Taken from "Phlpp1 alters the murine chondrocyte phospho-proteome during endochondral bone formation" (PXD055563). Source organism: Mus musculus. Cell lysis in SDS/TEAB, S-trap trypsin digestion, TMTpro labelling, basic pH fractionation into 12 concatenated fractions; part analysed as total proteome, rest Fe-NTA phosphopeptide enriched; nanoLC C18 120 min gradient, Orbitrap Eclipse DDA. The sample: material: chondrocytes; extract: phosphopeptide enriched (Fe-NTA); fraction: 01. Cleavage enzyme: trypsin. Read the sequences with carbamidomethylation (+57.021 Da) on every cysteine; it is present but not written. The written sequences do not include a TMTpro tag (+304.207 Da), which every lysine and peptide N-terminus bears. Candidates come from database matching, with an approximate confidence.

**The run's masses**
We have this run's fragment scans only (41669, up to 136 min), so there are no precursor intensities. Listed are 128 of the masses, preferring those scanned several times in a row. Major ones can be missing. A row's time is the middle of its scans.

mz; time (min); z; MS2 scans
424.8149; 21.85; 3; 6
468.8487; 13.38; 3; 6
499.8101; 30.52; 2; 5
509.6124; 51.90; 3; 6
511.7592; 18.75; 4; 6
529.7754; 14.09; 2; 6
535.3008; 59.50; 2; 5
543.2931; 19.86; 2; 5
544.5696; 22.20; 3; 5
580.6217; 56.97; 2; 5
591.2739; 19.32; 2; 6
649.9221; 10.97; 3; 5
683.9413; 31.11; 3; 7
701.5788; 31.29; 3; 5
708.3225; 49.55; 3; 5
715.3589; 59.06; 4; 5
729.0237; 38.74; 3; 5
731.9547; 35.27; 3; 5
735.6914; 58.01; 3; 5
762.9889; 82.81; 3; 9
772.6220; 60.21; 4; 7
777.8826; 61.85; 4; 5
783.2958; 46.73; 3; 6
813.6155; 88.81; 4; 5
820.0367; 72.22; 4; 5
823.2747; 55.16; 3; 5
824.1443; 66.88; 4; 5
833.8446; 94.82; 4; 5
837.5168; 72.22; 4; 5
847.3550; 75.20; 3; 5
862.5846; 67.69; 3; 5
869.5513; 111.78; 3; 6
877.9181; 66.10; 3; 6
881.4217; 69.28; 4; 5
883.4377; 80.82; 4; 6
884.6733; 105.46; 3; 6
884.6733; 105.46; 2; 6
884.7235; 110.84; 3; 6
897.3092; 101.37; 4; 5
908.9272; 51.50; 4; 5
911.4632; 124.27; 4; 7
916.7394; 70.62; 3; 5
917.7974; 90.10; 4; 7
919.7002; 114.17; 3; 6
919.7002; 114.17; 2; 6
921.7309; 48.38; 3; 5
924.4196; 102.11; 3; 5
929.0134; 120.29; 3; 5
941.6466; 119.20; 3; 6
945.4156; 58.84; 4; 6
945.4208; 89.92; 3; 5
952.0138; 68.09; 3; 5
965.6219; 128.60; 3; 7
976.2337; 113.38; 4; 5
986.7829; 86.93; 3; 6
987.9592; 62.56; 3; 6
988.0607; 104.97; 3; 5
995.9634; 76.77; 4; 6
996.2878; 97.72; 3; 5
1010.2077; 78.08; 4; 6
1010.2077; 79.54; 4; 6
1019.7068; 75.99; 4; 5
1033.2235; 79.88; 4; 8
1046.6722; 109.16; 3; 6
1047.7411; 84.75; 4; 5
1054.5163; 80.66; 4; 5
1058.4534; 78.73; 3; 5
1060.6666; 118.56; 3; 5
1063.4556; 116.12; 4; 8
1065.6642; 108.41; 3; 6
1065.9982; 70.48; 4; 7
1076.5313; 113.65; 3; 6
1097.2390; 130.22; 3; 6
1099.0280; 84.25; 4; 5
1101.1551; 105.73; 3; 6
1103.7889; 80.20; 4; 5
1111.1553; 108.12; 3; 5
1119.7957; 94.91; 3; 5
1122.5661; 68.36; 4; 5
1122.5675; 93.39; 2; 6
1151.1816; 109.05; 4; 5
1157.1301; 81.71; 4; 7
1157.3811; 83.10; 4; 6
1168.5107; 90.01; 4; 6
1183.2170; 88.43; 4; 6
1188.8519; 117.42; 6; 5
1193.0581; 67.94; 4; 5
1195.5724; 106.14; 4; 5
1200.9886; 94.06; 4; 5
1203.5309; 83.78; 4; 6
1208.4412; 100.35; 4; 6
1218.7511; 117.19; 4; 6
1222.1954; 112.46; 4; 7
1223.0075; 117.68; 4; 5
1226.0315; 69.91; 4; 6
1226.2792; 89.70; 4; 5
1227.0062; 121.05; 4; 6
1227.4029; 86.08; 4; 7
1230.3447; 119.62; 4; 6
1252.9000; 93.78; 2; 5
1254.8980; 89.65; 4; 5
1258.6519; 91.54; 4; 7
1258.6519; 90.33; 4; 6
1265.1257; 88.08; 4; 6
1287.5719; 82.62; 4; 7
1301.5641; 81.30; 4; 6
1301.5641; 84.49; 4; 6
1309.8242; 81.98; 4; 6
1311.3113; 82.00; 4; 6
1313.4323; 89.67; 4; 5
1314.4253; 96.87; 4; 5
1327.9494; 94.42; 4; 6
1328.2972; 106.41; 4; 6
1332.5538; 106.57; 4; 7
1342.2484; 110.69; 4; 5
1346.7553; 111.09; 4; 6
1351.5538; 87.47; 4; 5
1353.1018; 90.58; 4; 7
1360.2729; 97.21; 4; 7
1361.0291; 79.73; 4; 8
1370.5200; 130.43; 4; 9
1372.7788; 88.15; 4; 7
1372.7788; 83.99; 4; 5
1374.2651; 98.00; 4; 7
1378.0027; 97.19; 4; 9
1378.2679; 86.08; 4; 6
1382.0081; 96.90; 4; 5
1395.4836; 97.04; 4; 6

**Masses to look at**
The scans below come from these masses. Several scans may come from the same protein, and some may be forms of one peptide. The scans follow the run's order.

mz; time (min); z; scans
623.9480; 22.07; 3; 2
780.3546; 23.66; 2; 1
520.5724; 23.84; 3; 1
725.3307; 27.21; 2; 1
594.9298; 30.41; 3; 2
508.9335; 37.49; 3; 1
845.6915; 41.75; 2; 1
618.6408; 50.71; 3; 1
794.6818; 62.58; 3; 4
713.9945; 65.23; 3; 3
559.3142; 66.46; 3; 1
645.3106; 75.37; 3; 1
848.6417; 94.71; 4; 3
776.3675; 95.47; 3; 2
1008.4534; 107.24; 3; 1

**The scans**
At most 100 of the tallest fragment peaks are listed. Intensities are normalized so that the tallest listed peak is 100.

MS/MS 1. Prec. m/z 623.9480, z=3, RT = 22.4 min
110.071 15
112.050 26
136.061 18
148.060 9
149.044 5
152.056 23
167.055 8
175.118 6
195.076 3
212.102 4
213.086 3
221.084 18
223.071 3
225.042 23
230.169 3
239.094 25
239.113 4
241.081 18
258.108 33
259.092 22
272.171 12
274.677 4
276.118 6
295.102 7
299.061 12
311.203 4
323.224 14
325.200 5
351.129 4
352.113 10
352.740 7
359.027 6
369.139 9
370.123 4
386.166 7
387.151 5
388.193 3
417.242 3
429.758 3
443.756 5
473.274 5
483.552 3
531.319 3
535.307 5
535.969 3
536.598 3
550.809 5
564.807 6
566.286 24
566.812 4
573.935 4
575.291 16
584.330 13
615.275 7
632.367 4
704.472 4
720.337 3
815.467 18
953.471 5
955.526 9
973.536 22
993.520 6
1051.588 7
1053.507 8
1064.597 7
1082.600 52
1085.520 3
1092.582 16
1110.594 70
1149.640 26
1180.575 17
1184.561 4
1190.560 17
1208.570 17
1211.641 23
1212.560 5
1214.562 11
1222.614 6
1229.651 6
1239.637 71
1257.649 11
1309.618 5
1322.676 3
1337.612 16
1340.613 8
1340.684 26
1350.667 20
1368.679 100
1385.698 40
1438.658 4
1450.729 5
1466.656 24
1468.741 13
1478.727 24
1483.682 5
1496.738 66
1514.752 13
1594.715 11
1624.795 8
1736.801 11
Assigned peaks: 110.071 is H immonium, 148.060 is y(1), 258.108 is y(2)-H2O, 259.092 is y(2)-NH3, 274.677 is b(2)++, 276.118 is y(2), 325.200 is b(3)++, 386.166 is y(3)-H2O, 387.151 is y(3)-NH3, 443.756 is b(6)-H3PO4++, 531.319 is b(2)-NH3, 632.367 is b(3)-NH3, 815.467 is b(5)-H3PO4, 973.536 is b(7)-H3PO4, 1053.507 is b(7)-H2O, 1110.594 is b(8)-H3PO4, 1180.575 is a(8), 1190.560 is b(8)-H2O, 1208.570 is b(8), 1239.637 is b(9)-H3PO4, 1309.618 is a(9), 1337.612 is b(9), 1368.679 is b(10)-H3PO4, 1438.658 is a(10), 1466.656 is b(10), 1496.738 is b(11)-H3PO4, 1594.715 is b(11), 1624.795 is b(12)-H3PO4
Suggested sequence: SRTPS(ph)ASHEEQQE, probability 0.90 or SRTPSAS(ph)HEEQQE, probability 0.10
Too few site-determining ions to place the modification firmly.

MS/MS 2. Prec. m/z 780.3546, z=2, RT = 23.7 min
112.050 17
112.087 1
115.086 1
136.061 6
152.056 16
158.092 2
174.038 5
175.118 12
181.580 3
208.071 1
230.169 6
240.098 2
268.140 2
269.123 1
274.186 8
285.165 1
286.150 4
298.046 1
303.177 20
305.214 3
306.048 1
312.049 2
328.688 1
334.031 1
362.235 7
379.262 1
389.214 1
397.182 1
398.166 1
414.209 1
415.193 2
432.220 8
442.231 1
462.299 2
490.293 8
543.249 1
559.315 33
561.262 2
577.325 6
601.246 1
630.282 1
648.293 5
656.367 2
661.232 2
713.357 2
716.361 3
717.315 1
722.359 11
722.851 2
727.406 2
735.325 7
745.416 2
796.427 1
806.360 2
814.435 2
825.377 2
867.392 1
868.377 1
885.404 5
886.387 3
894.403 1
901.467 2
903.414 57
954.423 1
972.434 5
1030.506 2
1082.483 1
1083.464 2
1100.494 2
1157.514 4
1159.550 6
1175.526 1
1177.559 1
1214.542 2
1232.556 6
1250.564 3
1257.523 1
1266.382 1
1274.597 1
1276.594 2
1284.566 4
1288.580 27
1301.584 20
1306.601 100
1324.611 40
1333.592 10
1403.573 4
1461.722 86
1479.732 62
Assigned peaks: 112.087 is R-NH3 immonium, 158.092 is y(1)-NH3, 175.118 is y(1), 285.165 is y(2)-H2O, 286.150 is y(2)-NH3, 303.177 is y(2), 305.214 is cleaved tag, 362.235 is b(1), 414.209 is y(3)-H2O, 415.193 is y(3)-NH3, 432.220 is y(3), 462.299 is a(2), 490.293 is b(2), 543.249 is y(4)-H2O, 559.315 is b(3)-H3PO4, 561.262 is y(4), 601.246 is internal PASSEE, 630.282 is y(5)-H2O, 648.293 is y(5), 656.367 is b(4)-H3PO4, 717.315 is y(6)-H2O, 727.406 is b(5)-H3PO4, 735.325 is y(6), 806.360 is y(7), 814.435 is b(6)-H3PO4, 825.377 is b(5), 885.404 is y(8)-H2O, 886.387 is y(8)-NH3, 894.403 is b(6)-H2O, 901.467 is b(7)-H3PO4, 903.414 is y(8), 972.434 is y(9)-H3PO4, 1030.506 is b(8)-H3PO4, 1100.494 is y(10)-H3PO4, 1159.550 is b(9)-H3PO4, 1257.523 is b(9)
Suggested sequence: GQS(ph)PASSEEQR, probability 0.99

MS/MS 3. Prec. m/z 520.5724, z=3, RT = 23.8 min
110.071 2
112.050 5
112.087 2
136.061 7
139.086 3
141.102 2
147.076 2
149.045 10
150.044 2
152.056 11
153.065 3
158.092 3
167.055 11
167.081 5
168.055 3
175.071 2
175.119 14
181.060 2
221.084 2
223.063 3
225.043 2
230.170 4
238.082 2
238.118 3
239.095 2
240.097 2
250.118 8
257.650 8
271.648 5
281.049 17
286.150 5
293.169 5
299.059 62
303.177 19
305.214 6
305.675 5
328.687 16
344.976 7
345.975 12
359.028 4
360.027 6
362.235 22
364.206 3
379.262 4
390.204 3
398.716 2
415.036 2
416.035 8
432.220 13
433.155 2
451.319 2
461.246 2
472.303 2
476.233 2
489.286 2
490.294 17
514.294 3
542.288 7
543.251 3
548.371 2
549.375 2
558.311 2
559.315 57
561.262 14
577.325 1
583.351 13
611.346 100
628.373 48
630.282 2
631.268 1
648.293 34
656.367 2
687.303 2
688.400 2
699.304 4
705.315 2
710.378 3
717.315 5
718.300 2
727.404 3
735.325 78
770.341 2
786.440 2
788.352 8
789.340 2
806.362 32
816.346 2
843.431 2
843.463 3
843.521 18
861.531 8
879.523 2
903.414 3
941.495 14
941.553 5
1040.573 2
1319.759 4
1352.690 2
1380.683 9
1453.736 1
The same neutral mass as scan 2, in a different charge state and at about the same time. The peaks in common include that scan's y(1), y(2), y(3), y(4), y(5), y(6), y(7) and y(8).
Assigned peaks: 112.087 is R-NH3 immonium, 158.092 is y(1)-NH3, 175.119 is y(1), 286.150 is y(2)-NH3, 303.177 is y(2), 305.214 is cleaved tag, 362.235 is b(1), 432.220 is y(3), 433.155 is internal SSEE, 490.294 is b(2), 543.251 is y(4)-H2O, 559.315 is b(3)-H3PO4, 561.262 is y(4), 630.282 is y(5)-H2O, 631.268 is y(5)-NH3, 648.293 is y(5), 656.367 is b(4)-H3PO4, 717.315 is y(6)-H2O, 718.300 is y(6)-NH3, 727.404 is b(5)-H3PO4, 735.325 is y(6), 788.352 is y(7)-H2O, 789.340 is y(7)-NH3, 806.362 is y(7), 903.414 is y(8)
Suggested sequence: GQS(ph)PASSEEQR, probability 0.99

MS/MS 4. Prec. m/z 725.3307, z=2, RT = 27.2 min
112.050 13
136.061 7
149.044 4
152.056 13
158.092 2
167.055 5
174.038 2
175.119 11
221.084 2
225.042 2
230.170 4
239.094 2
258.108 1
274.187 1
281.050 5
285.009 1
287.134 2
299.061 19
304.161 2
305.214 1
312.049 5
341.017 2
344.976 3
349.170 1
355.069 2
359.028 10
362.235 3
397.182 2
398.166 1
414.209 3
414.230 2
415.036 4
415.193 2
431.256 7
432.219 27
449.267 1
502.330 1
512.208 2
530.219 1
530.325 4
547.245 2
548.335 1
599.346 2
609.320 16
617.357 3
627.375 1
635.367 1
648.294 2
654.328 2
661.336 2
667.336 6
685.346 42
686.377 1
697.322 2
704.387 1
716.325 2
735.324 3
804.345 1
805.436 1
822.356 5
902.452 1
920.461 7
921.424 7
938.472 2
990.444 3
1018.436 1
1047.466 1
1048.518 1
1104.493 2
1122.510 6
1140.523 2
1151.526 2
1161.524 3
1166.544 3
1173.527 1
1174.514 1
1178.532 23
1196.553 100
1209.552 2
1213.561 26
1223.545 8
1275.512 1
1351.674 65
Assigned peaks: 158.092 is y(1)-NH3, 175.119 is y(1), 287.134 is y(2)-NH3, 304.161 is y(2), 305.214 is cleaved tag, 362.235 is b(1), 414.209 is y(3)-H2O, 415.193 is y(3)-NH3, 431.256 is b(2)-H3PO4, 432.219 is y(3), 530.219 is y(4)-NH3, 530.325 is b(3)-H3PO4, 547.245 is y(4), 617.357 is b(4)-H3PO4, 648.294 is y(5), 697.322 is b(4)-H2O, 704.387 is b(5)-H3PO4, 716.325 is precursor-H2O++, 735.324 is y(6), 804.345 is y(7)-H2O, 805.436 is b(6)-H3PO4, 822.356 is y(7), 920.461 is b(7)-H3PO4, 921.424 is y(8), 990.444 is y(9)-H3PO4, 1018.436 is b(7), 1048.518 is b(8)-H3PO4
Suggested sequence: GS(ph)VSSTDQER, probability 0.95

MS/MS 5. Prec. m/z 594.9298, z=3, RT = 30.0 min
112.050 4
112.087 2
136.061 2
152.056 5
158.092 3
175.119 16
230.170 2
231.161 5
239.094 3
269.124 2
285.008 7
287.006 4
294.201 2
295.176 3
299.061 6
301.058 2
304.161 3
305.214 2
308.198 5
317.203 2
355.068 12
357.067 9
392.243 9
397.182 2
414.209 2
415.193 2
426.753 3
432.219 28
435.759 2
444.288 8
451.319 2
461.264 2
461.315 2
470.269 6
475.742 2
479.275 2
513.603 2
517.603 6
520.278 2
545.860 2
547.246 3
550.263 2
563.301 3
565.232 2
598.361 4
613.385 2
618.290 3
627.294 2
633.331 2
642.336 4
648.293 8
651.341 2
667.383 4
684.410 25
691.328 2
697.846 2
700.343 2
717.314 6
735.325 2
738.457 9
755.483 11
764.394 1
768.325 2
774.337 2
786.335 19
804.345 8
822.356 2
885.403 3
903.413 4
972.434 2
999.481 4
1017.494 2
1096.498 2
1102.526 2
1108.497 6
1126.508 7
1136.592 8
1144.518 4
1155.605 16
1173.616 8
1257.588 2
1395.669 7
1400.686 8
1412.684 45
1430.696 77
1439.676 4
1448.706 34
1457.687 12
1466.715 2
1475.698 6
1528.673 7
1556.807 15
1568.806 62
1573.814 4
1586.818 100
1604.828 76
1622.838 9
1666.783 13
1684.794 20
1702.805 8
Relative to scan 4, the neutral mass is about 333.12 Da heavier. The peaks in common include scan 4's y(1), y(2), y(3), y(4), y(5) and y(6).
Assigned peaks: 112.087 is R-NH3 immonium, 158.092 is y(1)-NH3, 175.119 is y(1), 231.161 is b(1)++, 304.161 is y(2), 305.214 is cleaved tag, 308.198 is b(3)++, 392.243 is b(5)-H3PO4++, 414.209 is y(3)-H2O, 415.193 is y(3)-NH3, 432.219 is y(3), 461.315 is b(1), 475.742 is b(6)-H3PO4++, 547.246 is y(4), 598.361 is b(3)-NH3, 627.294 is b(9)-H3PO4++, 648.293 is y(5), 684.410 is b(4)-H3PO4, 691.328 is b(10)-H3PO4++, 717.314 is y(6)-H2O, 735.325 is y(6), 804.345 is y(7)-H3PO4, 903.413 is y(8)-H3PO4
Suggested sequence: RPGS(ph)VS(ph)STDQER, probability 0.90 or RPGS(ph)VSS(ph)TDQER, probability 0.10
Too few site-determining ions to place the modification firmly.

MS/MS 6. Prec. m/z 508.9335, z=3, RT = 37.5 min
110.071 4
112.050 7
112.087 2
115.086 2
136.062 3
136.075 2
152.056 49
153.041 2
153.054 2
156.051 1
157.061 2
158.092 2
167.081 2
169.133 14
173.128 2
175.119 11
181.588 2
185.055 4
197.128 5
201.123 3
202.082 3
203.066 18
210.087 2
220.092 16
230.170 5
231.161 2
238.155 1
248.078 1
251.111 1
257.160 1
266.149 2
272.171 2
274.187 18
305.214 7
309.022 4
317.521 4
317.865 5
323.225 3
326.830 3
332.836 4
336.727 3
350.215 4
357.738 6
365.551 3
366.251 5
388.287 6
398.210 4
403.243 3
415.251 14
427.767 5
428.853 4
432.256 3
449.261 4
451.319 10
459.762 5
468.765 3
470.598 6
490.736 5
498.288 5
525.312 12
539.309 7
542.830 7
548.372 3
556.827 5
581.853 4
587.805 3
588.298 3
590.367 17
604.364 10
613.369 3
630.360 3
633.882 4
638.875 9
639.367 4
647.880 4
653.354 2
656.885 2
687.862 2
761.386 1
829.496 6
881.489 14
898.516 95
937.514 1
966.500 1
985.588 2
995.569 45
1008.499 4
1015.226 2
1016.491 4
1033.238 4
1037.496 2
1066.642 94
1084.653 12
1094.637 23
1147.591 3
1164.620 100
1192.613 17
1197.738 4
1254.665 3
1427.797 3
Assigned peaks: 112.087 is R-NH3 immonium, 202.082 is y(2)-H2O, 203.066 is y(2)-NH3, 220.092 is y(2), 231.161 is b(1)++, 305.214 is cleaved tag, 357.738 is b(3)++, 415.251 is b(4)++, 498.288 is b(6)-H3PO4++, 587.805 is b(7)-H2O++, 588.298 is b(7)-NH3++, 604.364 is b(8)-H3PO4++, 647.880 is b(9)-H3PO4++, 653.354 is b(8)++, 687.862 is b(9)-H2O++, 829.496 is b(4), 898.516 is b(5)-H3PO4, 966.500 is y(9)-H3PO4, 995.569 is b(6)-H3PO4, 1094.637 is b(7)-H3PO4, 1164.620 is a(7), 1192.613 is b(7)
Suggested sequence: RPRDS(ph)PVLSN, probability 0.99

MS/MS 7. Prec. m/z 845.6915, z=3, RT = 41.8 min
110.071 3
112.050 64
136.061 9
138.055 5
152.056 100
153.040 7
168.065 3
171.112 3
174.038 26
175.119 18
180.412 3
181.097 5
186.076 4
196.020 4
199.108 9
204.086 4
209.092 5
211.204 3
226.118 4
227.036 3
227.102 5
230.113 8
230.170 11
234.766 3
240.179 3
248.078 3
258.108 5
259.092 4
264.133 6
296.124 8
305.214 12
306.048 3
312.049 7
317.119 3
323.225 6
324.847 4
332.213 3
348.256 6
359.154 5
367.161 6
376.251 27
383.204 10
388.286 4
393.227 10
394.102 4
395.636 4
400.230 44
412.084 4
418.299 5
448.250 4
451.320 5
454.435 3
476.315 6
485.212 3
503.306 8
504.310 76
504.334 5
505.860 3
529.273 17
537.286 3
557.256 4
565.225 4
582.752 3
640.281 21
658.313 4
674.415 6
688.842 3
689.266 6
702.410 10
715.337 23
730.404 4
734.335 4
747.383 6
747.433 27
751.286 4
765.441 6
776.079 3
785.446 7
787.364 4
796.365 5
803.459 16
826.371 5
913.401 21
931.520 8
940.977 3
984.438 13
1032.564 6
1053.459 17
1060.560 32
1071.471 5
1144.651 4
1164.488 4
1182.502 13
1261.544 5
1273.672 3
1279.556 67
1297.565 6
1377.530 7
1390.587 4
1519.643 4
Assigned peaks: 175.119 is y(1), 305.214 is cleaved tag, 348.256 is a(1), 359.154 is internal TQE, 376.251 is b(1), 383.204 is y(3)-NH3, 394.102 is internal PES(ph), 400.230 is y(3), 476.315 is a(2), 504.310 is b(2), 529.273 is y(4), 557.256 is internal PTTQE, 658.313 is y(5), 674.415 is a(4), 689.266 is y(12)-H3PO4++, 702.410 is b(4), 715.337 is y(6), 785.446 is b(5)-H2O, 803.459 is b(5), 826.371 is y(7)-H2O, 913.401 is y(8)-H3PO4, 931.520 is b(6), 984.438 is y(9)-H3PO4, 1032.564 is a(7), 1060.560 is b(7), 1377.530 is y(12)-H3PO4
Suggested sequence: AQPTTQEPES(ph)AS(ph)EGEEPQR, probability 0.99

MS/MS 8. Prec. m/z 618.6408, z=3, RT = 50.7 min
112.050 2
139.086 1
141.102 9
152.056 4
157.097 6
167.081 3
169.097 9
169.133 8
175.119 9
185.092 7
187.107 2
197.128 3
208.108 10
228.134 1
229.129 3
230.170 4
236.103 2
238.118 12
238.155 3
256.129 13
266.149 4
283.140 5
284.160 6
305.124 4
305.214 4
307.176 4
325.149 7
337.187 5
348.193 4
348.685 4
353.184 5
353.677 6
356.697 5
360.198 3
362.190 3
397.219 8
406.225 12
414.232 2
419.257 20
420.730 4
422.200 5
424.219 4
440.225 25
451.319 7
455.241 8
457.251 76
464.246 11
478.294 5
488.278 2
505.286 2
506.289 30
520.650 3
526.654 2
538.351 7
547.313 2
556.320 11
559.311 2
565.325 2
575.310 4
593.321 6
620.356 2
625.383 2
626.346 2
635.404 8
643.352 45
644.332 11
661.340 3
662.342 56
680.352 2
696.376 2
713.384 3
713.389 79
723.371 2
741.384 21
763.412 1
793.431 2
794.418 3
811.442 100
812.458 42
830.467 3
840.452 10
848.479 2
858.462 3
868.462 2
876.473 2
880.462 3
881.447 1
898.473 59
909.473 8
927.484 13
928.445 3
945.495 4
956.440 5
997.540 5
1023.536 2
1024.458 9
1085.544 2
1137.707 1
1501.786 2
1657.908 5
Assigned peaks: 141.102 is internal PA-CO, 157.097 is internal SP-CO, 167.081 is internal SP-H2O, 169.097 is internal PA, 169.133 is internal PV-CO, 175.119 is y(1), 185.092 is internal SP, 187.107 is internal VS, 197.128 is internal PV, 229.129 is y(4)++, 238.118 is internal SPA-H2O, 256.129 is internal SPA, 266.149 is internal PVS-H2O, 283.140 is internal PGQ, 284.160 is internal PVS, 305.214 is cleaved tag, 360.198 is y(3), 397.219 is y(8)-H2O++, 406.225 is y(8)++, 419.257 is b(1), 440.225 is y(4)-NH3, 457.251 is y(4), 478.294 is a(2), 488.278 is b(2)-H2O, 506.289 is b(2), 556.320 is y(5), 565.325 is a(3), 575.310 is b(3)-H2O, 593.321 is b(3), 643.352 is y(6), 662.342 is b(4)-H3PO4, 696.376 is y(7)-H2O, 793.431 is y(8)-H2O, 794.418 is y(8)-NH3, 811.442 is y(8), 858.462 is b(6)-H3PO4, 880.462 is y(9)-H2O, 881.447 is y(9)-NH3, 898.473 is y(9), 928.445 is a(6), 945.495 is b(7)-H3PO4, 956.440 is b(6), 997.540 is y(10)
Suggested sequence: NSSS(ph)PVSPASVPGQR, probability 0.98

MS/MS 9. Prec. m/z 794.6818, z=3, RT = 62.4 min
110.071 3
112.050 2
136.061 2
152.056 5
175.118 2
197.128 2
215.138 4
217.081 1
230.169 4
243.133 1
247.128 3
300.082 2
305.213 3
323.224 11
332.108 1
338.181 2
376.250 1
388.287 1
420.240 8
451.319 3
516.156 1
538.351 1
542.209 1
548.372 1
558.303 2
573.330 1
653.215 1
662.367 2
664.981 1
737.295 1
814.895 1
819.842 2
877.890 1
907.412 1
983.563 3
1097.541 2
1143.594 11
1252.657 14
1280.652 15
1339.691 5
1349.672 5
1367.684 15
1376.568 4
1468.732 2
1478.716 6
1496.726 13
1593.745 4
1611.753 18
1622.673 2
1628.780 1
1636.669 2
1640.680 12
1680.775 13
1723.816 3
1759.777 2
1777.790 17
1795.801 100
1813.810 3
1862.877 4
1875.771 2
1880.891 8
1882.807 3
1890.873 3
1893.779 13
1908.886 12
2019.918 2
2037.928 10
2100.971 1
Assigned peaks: no ion series assigned
Suggested sequence: unknown

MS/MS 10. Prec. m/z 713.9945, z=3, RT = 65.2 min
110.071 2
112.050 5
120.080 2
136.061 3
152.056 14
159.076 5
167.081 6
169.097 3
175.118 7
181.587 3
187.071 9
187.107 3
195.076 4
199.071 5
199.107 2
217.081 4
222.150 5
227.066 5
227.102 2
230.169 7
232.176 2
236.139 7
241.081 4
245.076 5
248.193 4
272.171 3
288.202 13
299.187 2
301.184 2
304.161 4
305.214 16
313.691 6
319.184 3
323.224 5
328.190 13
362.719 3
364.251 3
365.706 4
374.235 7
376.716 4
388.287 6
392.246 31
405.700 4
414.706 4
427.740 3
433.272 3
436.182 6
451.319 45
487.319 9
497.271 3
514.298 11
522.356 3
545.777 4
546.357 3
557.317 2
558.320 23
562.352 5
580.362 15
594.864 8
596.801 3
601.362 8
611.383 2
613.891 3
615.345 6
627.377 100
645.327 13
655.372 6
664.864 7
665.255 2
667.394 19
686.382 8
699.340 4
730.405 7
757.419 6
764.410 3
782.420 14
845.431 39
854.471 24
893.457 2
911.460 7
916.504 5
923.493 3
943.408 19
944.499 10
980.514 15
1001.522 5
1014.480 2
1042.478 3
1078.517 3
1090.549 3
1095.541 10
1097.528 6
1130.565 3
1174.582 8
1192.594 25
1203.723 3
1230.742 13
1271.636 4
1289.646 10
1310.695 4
Assigned peaks: 175.118 is y(1), 288.202 is y(2), 305.214 is cleaved tag, 364.251 is a(1), 392.246 is b(1), 427.740 is y(8)++, 497.271 is y(4)-NH3, 514.298 is y(4), 558.320 is b(3)-H3PO4, 596.801 is y(12)-H3PO4++, 615.345 is y(5), 645.327 is y(13)-H3PO4++, 655.372 is b(4)-H3PO4, 686.382 is y(6), 757.419 is y(7), 854.471 is y(8), 923.493 is y(9)-H3PO4, 980.514 is y(10)-H3PO4, 1095.541 is y(11)-H3PO4, 1192.594 is y(12)-H3PO4, 1289.646 is y(13)-H3PO4
Suggested sequence: SPS(ph)PPPDGS(ph)PAATPEIR, probability 0.98

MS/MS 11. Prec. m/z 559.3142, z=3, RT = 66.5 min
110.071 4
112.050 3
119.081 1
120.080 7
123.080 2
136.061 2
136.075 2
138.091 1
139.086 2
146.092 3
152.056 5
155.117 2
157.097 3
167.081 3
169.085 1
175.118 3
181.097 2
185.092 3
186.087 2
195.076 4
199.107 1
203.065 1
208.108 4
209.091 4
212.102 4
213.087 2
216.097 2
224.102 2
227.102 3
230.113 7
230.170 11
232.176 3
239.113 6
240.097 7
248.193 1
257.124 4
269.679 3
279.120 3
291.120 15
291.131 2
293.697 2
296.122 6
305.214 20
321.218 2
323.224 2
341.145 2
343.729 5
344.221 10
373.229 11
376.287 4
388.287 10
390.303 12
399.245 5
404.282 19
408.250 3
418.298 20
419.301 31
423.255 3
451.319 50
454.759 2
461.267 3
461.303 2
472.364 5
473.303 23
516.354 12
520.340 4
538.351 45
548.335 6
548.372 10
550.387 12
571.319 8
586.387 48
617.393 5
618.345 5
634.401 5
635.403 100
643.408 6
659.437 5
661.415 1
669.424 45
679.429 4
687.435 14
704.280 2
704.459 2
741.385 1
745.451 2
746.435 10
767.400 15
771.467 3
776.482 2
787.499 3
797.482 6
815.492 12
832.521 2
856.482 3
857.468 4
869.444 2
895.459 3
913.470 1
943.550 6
Assigned peaks: 157.097 is internal PS-CO, 167.081 is internal PS-H2O, 185.092 is internal PS, 212.102 is internal TQ-H2O, 230.113 is internal TQ, 257.124 is internal QQ, 269.679 is y(2)++, 305.214 is cleaved tag, 373.229 is y(4)-H2O++, 376.287 is a(1), 404.282 is b(1), 451.319 is y(1), 473.303 is b(2)-H3PO4, 520.340 is y(2)-H2O, 538.351 is y(2), 586.387 is b(3)-H3PO4, 617.393 is y(3)-H2O, 635.403 is y(3), 687.435 is b(4)-H3PO4, 745.451 is y(4)-H2O, 746.435 is y(4)-NH3, 767.400 is b(4)-H2O, 815.492 is b(5)-H3PO4, 895.459 is b(5)-H2O, 913.470 is b(5), 943.550 is b(6)-H3PO4
Suggested sequence: VS(ph)ITQQPSK, probability 0.99

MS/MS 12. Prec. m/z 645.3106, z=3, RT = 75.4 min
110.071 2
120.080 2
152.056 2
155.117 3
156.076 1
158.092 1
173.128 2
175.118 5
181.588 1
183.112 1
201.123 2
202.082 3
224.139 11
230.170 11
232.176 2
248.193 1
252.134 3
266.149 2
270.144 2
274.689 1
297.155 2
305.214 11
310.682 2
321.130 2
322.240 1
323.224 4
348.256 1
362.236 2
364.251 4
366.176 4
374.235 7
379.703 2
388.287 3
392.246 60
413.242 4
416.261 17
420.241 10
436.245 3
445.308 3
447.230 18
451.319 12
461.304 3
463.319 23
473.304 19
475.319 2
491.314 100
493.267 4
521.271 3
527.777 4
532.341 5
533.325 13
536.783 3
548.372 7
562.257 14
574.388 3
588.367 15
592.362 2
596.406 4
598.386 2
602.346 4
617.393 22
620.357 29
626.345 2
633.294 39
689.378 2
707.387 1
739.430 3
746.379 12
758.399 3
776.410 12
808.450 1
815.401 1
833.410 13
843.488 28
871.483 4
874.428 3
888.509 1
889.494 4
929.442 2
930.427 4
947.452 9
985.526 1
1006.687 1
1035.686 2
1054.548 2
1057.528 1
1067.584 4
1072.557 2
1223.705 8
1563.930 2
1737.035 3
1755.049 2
Assigned peaks: 158.092 is y(1)-NH3, 175.118 is y(1), 305.214 is cleaved tag, 392.246 is a(1), 420.241 is b(1), 447.230 is y(4), 533.325 is b(2), 562.257 is y(5), 592.362 is a(3), 602.346 is b(3)-H2O, 620.357 is b(3), 633.294 is y(6), 689.378 is b(4)-H2O, 707.387 is b(4), 746.379 is y(7), 776.410 is b(5)-H3PO4, 815.401 is y(8)-H2O, 833.410 is y(8), 889.494 is b(6)-H3PO4, 929.442 is y(9)-H2O, 930.427 is y(9)-NH3, 947.452 is y(9)
Suggested sequence: DISSS(ph)LNSLADSNAR, probability 0.95

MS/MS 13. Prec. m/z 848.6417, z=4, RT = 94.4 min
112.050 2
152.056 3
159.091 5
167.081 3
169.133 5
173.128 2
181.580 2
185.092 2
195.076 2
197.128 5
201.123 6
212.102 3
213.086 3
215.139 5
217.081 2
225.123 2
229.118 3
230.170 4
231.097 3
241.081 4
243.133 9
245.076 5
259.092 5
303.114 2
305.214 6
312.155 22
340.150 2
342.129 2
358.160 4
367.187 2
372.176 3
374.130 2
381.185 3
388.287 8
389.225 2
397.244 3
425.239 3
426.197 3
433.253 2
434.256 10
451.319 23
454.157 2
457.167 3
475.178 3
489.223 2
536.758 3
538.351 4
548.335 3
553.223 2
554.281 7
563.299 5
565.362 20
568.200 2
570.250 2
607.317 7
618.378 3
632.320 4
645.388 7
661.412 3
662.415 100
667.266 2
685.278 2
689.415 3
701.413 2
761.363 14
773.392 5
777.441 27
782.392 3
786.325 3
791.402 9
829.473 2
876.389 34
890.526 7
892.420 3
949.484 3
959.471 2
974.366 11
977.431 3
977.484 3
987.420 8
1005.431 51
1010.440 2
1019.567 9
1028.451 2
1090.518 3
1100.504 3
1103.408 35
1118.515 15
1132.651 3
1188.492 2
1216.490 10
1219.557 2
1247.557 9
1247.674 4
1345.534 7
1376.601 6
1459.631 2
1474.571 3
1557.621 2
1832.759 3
Assigned peaks: 169.133 is internal PV-CO, 185.092 is internal DP-CO, 197.128 is internal PV, 201.123 is internal DI-CO, 212.102 is internal NP, 213.086 is internal DP, 215.139 is internal EL-CO, 217.081 is internal TN(deam), 225.123 is internal EL-H2O, 229.118 is internal DI, 231.097 is internal ET, 241.081 is internal EE-H2O, 243.133 is internal EL, 245.076 is internal ED, 259.092 is internal EE, 305.214 is cleaved tag, 312.155 is internal PVD, 340.150 is internal DEL-H2O, 358.160 is internal DEL, 372.176 is internal ELE, 374.130 is internal N(deam)GSN, 389.225 is y(4)++, 425.239 is internal PVDI, 426.197 is internal NPVD, 434.256 is b(1), 451.319 is y(1), 548.335 is y(2)-NH3, 554.281 is internal PVDIE, 563.299 is b(2), 565.362 is y(2), 632.320 is b(3)-H3PO4, 645.388 is y(3)-NH3, 662.415 is y(3), 761.363 is b(4)-H3PO4, 777.441 is y(4), 876.389 is b(5)-H3PO4, 890.526 is y(5), 974.366 is b(5), 1005.431 is b(6)-H3PO4, 1019.567 is y(6), 1103.408 is b(6), 1118.515 is b(7)-H3PO4, 1132.651 is y(7), 1188.492 is a(7), 1216.490 is b(7), 1247.557 is b(8)-H3PO4, 1247.674 is y(8), 1345.534 is b(8), 1376.601 is b(9)-H3PO4, 1474.571 is b(9), 1557.621 is b(10)-H2O
Suggested sequence: EES(ph)EDELEETN(deam)GSNPVDIEIDPNK, probability 0.70 or EES(ph)EDELEETNGSN(deam)PVDIEIDPNK, probability 0.20

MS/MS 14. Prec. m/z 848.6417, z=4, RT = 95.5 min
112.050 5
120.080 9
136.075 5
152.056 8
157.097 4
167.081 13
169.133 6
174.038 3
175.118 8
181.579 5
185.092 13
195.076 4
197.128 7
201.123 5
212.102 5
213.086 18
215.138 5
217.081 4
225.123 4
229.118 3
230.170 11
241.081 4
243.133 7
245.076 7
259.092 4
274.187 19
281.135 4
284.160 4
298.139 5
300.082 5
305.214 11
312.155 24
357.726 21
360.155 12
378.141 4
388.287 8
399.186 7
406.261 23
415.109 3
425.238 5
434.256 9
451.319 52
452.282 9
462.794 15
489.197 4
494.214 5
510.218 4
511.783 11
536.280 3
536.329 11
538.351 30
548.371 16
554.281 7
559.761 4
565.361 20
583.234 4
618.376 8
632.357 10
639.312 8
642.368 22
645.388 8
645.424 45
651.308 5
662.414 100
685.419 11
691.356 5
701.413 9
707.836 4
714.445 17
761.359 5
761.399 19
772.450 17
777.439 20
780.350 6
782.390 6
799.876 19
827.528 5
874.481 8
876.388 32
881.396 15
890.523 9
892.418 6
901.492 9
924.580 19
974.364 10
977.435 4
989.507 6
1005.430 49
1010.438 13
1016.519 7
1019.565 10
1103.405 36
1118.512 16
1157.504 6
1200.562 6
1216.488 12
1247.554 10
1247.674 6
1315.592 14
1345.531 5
Assigned peaks: 305.214 is cleaved tag, 312.155 is internal PVD, 406.261 is a(1), 425.238 is internal PVDI, 434.256 is b(1), 451.319 is y(1), 554.281 is internal PVDIE, 565.361 is y(2), 645.388 is y(3)-NH3, 662.414 is y(3), 761.359 is b(4)-H3PO4, 777.439 is y(4), 876.388 is b(5)-H3PO4, 890.523 is y(5), 974.364 is b(5), 1005.430 is b(6)-H3PO4, 1019.565 is y(6), 1103.405 is b(6), 1118.512 is b(7)-H3PO4, 1216.488 is b(7), 1247.554 is b(8)-H3PO4, 1247.674 is y(8), 1345.531 is b(8)
Suggested sequence: EES(ph)EDELEETN(deam)GSNPVDIEIDPNK, probability 0.75 or EES(ph)EDELEETNGSN(deam)PVDIEIDPNK, probability 0.15

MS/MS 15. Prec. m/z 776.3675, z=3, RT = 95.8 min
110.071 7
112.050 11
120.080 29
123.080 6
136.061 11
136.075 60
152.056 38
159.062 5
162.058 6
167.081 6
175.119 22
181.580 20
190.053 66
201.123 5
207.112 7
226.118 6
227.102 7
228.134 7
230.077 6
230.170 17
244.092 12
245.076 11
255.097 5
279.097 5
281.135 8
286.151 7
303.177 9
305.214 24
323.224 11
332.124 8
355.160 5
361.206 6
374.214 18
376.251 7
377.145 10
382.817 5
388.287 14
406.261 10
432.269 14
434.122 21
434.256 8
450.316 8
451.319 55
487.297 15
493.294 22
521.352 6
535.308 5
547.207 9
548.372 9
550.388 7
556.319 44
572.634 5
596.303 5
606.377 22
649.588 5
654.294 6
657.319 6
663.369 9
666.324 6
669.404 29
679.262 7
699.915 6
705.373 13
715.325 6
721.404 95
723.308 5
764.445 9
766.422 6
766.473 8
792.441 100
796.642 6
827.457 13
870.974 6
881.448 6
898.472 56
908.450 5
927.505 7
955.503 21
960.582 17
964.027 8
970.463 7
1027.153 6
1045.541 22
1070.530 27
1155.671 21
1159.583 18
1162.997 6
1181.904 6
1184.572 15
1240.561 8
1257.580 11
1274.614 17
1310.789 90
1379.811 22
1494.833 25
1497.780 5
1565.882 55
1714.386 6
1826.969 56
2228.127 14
Assigned peaks: 120.080 is F immonium, 136.075 is Y immonium, 175.119 is y(1), 201.123 is internal SI, 228.134 is internal NI, 230.077 is internal DN, 279.097 is internal YD, 286.151 is y(2)-NH3, 303.177 is y(2), 305.214 is cleaved tag, 374.214 is y(3), 377.145 is internal DNF, 406.261 is b(1), 487.297 is y(4), 493.294 is b(2), 556.319 is y(5)-H3PO4, 606.377 is b(3), 654.294 is y(5), 669.404 is y(6)-H3PO4, 721.404 is b(4), 764.445 is a(5), 792.441 is b(5), 898.472 is y(8)-H3PO4, 927.505 is a(6), 955.503 is b(6), 1045.541 is y(9)-H3PO4, 1070.530 is b(7), 1159.583 is y(10)-H3PO4, 1184.572 is b(8), 1274.614 is y(11)-H3PO4
Suggested sequence: TSIDAYDNFDNIS(ph)LAQR, probability 0.99

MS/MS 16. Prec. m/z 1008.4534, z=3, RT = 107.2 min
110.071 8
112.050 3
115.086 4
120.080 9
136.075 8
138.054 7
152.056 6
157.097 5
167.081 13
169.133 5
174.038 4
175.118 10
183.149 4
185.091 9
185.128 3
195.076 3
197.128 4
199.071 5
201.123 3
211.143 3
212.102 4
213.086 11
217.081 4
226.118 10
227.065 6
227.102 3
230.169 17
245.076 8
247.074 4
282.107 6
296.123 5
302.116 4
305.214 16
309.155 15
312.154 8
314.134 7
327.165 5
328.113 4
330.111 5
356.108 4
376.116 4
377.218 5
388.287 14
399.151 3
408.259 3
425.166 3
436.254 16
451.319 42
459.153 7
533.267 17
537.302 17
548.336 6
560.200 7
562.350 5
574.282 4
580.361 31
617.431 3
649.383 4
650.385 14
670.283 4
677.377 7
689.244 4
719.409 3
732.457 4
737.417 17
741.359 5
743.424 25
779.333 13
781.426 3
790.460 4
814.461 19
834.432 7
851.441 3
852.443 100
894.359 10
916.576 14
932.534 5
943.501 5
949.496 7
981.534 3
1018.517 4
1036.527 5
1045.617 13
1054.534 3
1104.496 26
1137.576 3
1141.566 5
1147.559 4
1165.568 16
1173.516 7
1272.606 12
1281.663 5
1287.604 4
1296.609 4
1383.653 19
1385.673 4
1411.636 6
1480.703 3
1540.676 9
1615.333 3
Assigned peaks: 136.075 is Y immonium, 157.097 is internal PS-CO, 167.081 is internal PS-H2O, 185.091 is internal PS, 199.071 is internal SE-H2O, 201.123 is internal LS, 213.086 is internal DP, 217.081 is internal SE, 227.065 is internal DE-H2O, 245.076 is internal DE, 247.074 is internal MD, 296.123 is internal PSE-H2O, 305.214 is cleaved tag, 314.134 is internal PSE, 376.116 is internal EMD, 408.259 is a(1), 436.254 is b(1), 451.319 is y(1), 537.302 is b(2), 560.200 is internal PSEMD, 562.350 is y(2)-H2O, 580.361 is y(2), 650.385 is b(3), 689.244 is internal PSEMDE, 719.409 is b(4)-H2O, 737.417 is b(4), 743.424 is y(3), 814.461 is y(4), 834.432 is b(5)-H2O, 852.443 is b(5), 943.501 is y(5), 949.496 is b(6), 1018.517 is b(7)-H2O, 1036.527 is b(7), 1054.534 is y(6)-H2O, 1137.576 is a(8), 1141.566 is y(7)-H3PO4, 1147.559 is b(8)-H2O, 1165.568 is b(8), 1272.606 is y(8)-H3PO4, 1296.609 is b(9), 1411.636 is b(10), 1540.676 is b(11)
Suggested sequence: MTLSDPSEMDELMS(ph)EEAYEK, probability 0.99

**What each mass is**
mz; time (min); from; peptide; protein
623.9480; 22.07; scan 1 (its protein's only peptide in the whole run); SRTPS(ph)ASHEEQQE (site uncertain); Sgta (rests on one peptide)
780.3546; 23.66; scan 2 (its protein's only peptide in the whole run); GQS(ph)PASSEEQR; Polr2m (rests on one peptide)
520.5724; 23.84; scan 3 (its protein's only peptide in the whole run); GQS(ph)PASSEEQR; Polr2m (rests on one peptide)
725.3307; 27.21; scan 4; GS(ph)VSSTDQER; Irf2bpl
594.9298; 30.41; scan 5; RPGS(ph)VS(ph)STDQER (site uncertain); Irf2bpl
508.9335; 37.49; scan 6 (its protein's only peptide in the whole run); RPRDS(ph)PVLSN; Atp13a1 (rests on one peptide)
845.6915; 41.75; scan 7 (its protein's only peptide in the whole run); AQPTTQEPES(ph)AS(ph)EGEEPQR; Gnas (rests on one peptide)
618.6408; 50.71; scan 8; NSSS(ph)PVSPASVPGQR; Irf2bpl
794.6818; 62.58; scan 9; unassigned; -
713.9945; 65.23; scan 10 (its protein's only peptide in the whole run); SPS(ph)PPPDGS(ph)PAATPEIR; Bin1 (rests on one peptide)
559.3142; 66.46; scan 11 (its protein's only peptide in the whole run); VS(ph)ITQQPSK; Plk2 (rests on one peptide)
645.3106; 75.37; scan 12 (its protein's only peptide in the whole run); DISSS(ph)LNSLADSNAR; Mta2 (rests on one peptide)
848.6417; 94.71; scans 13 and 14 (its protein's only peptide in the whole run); EES(ph)EDELEETN(deam)GSNPVDIEIDPNK (uncertain); Rcor1 (rests on one peptide)
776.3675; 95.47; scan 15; TSIDAYDNFDNIS(ph)LAQR; Cltc
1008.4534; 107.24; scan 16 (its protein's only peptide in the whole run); MTLSDPSEMDELMS(ph)EEAYEK; Gcsh (rests on one peptide)

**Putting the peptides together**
- Scans 4, 5 and 8: 3 peptides of Probable E3 ubiquitin-protein ligase IRF2BPL (Irf2bpl, Q8K3X4). These scans cover residues 310-321 and 635-649 of its 775 residues.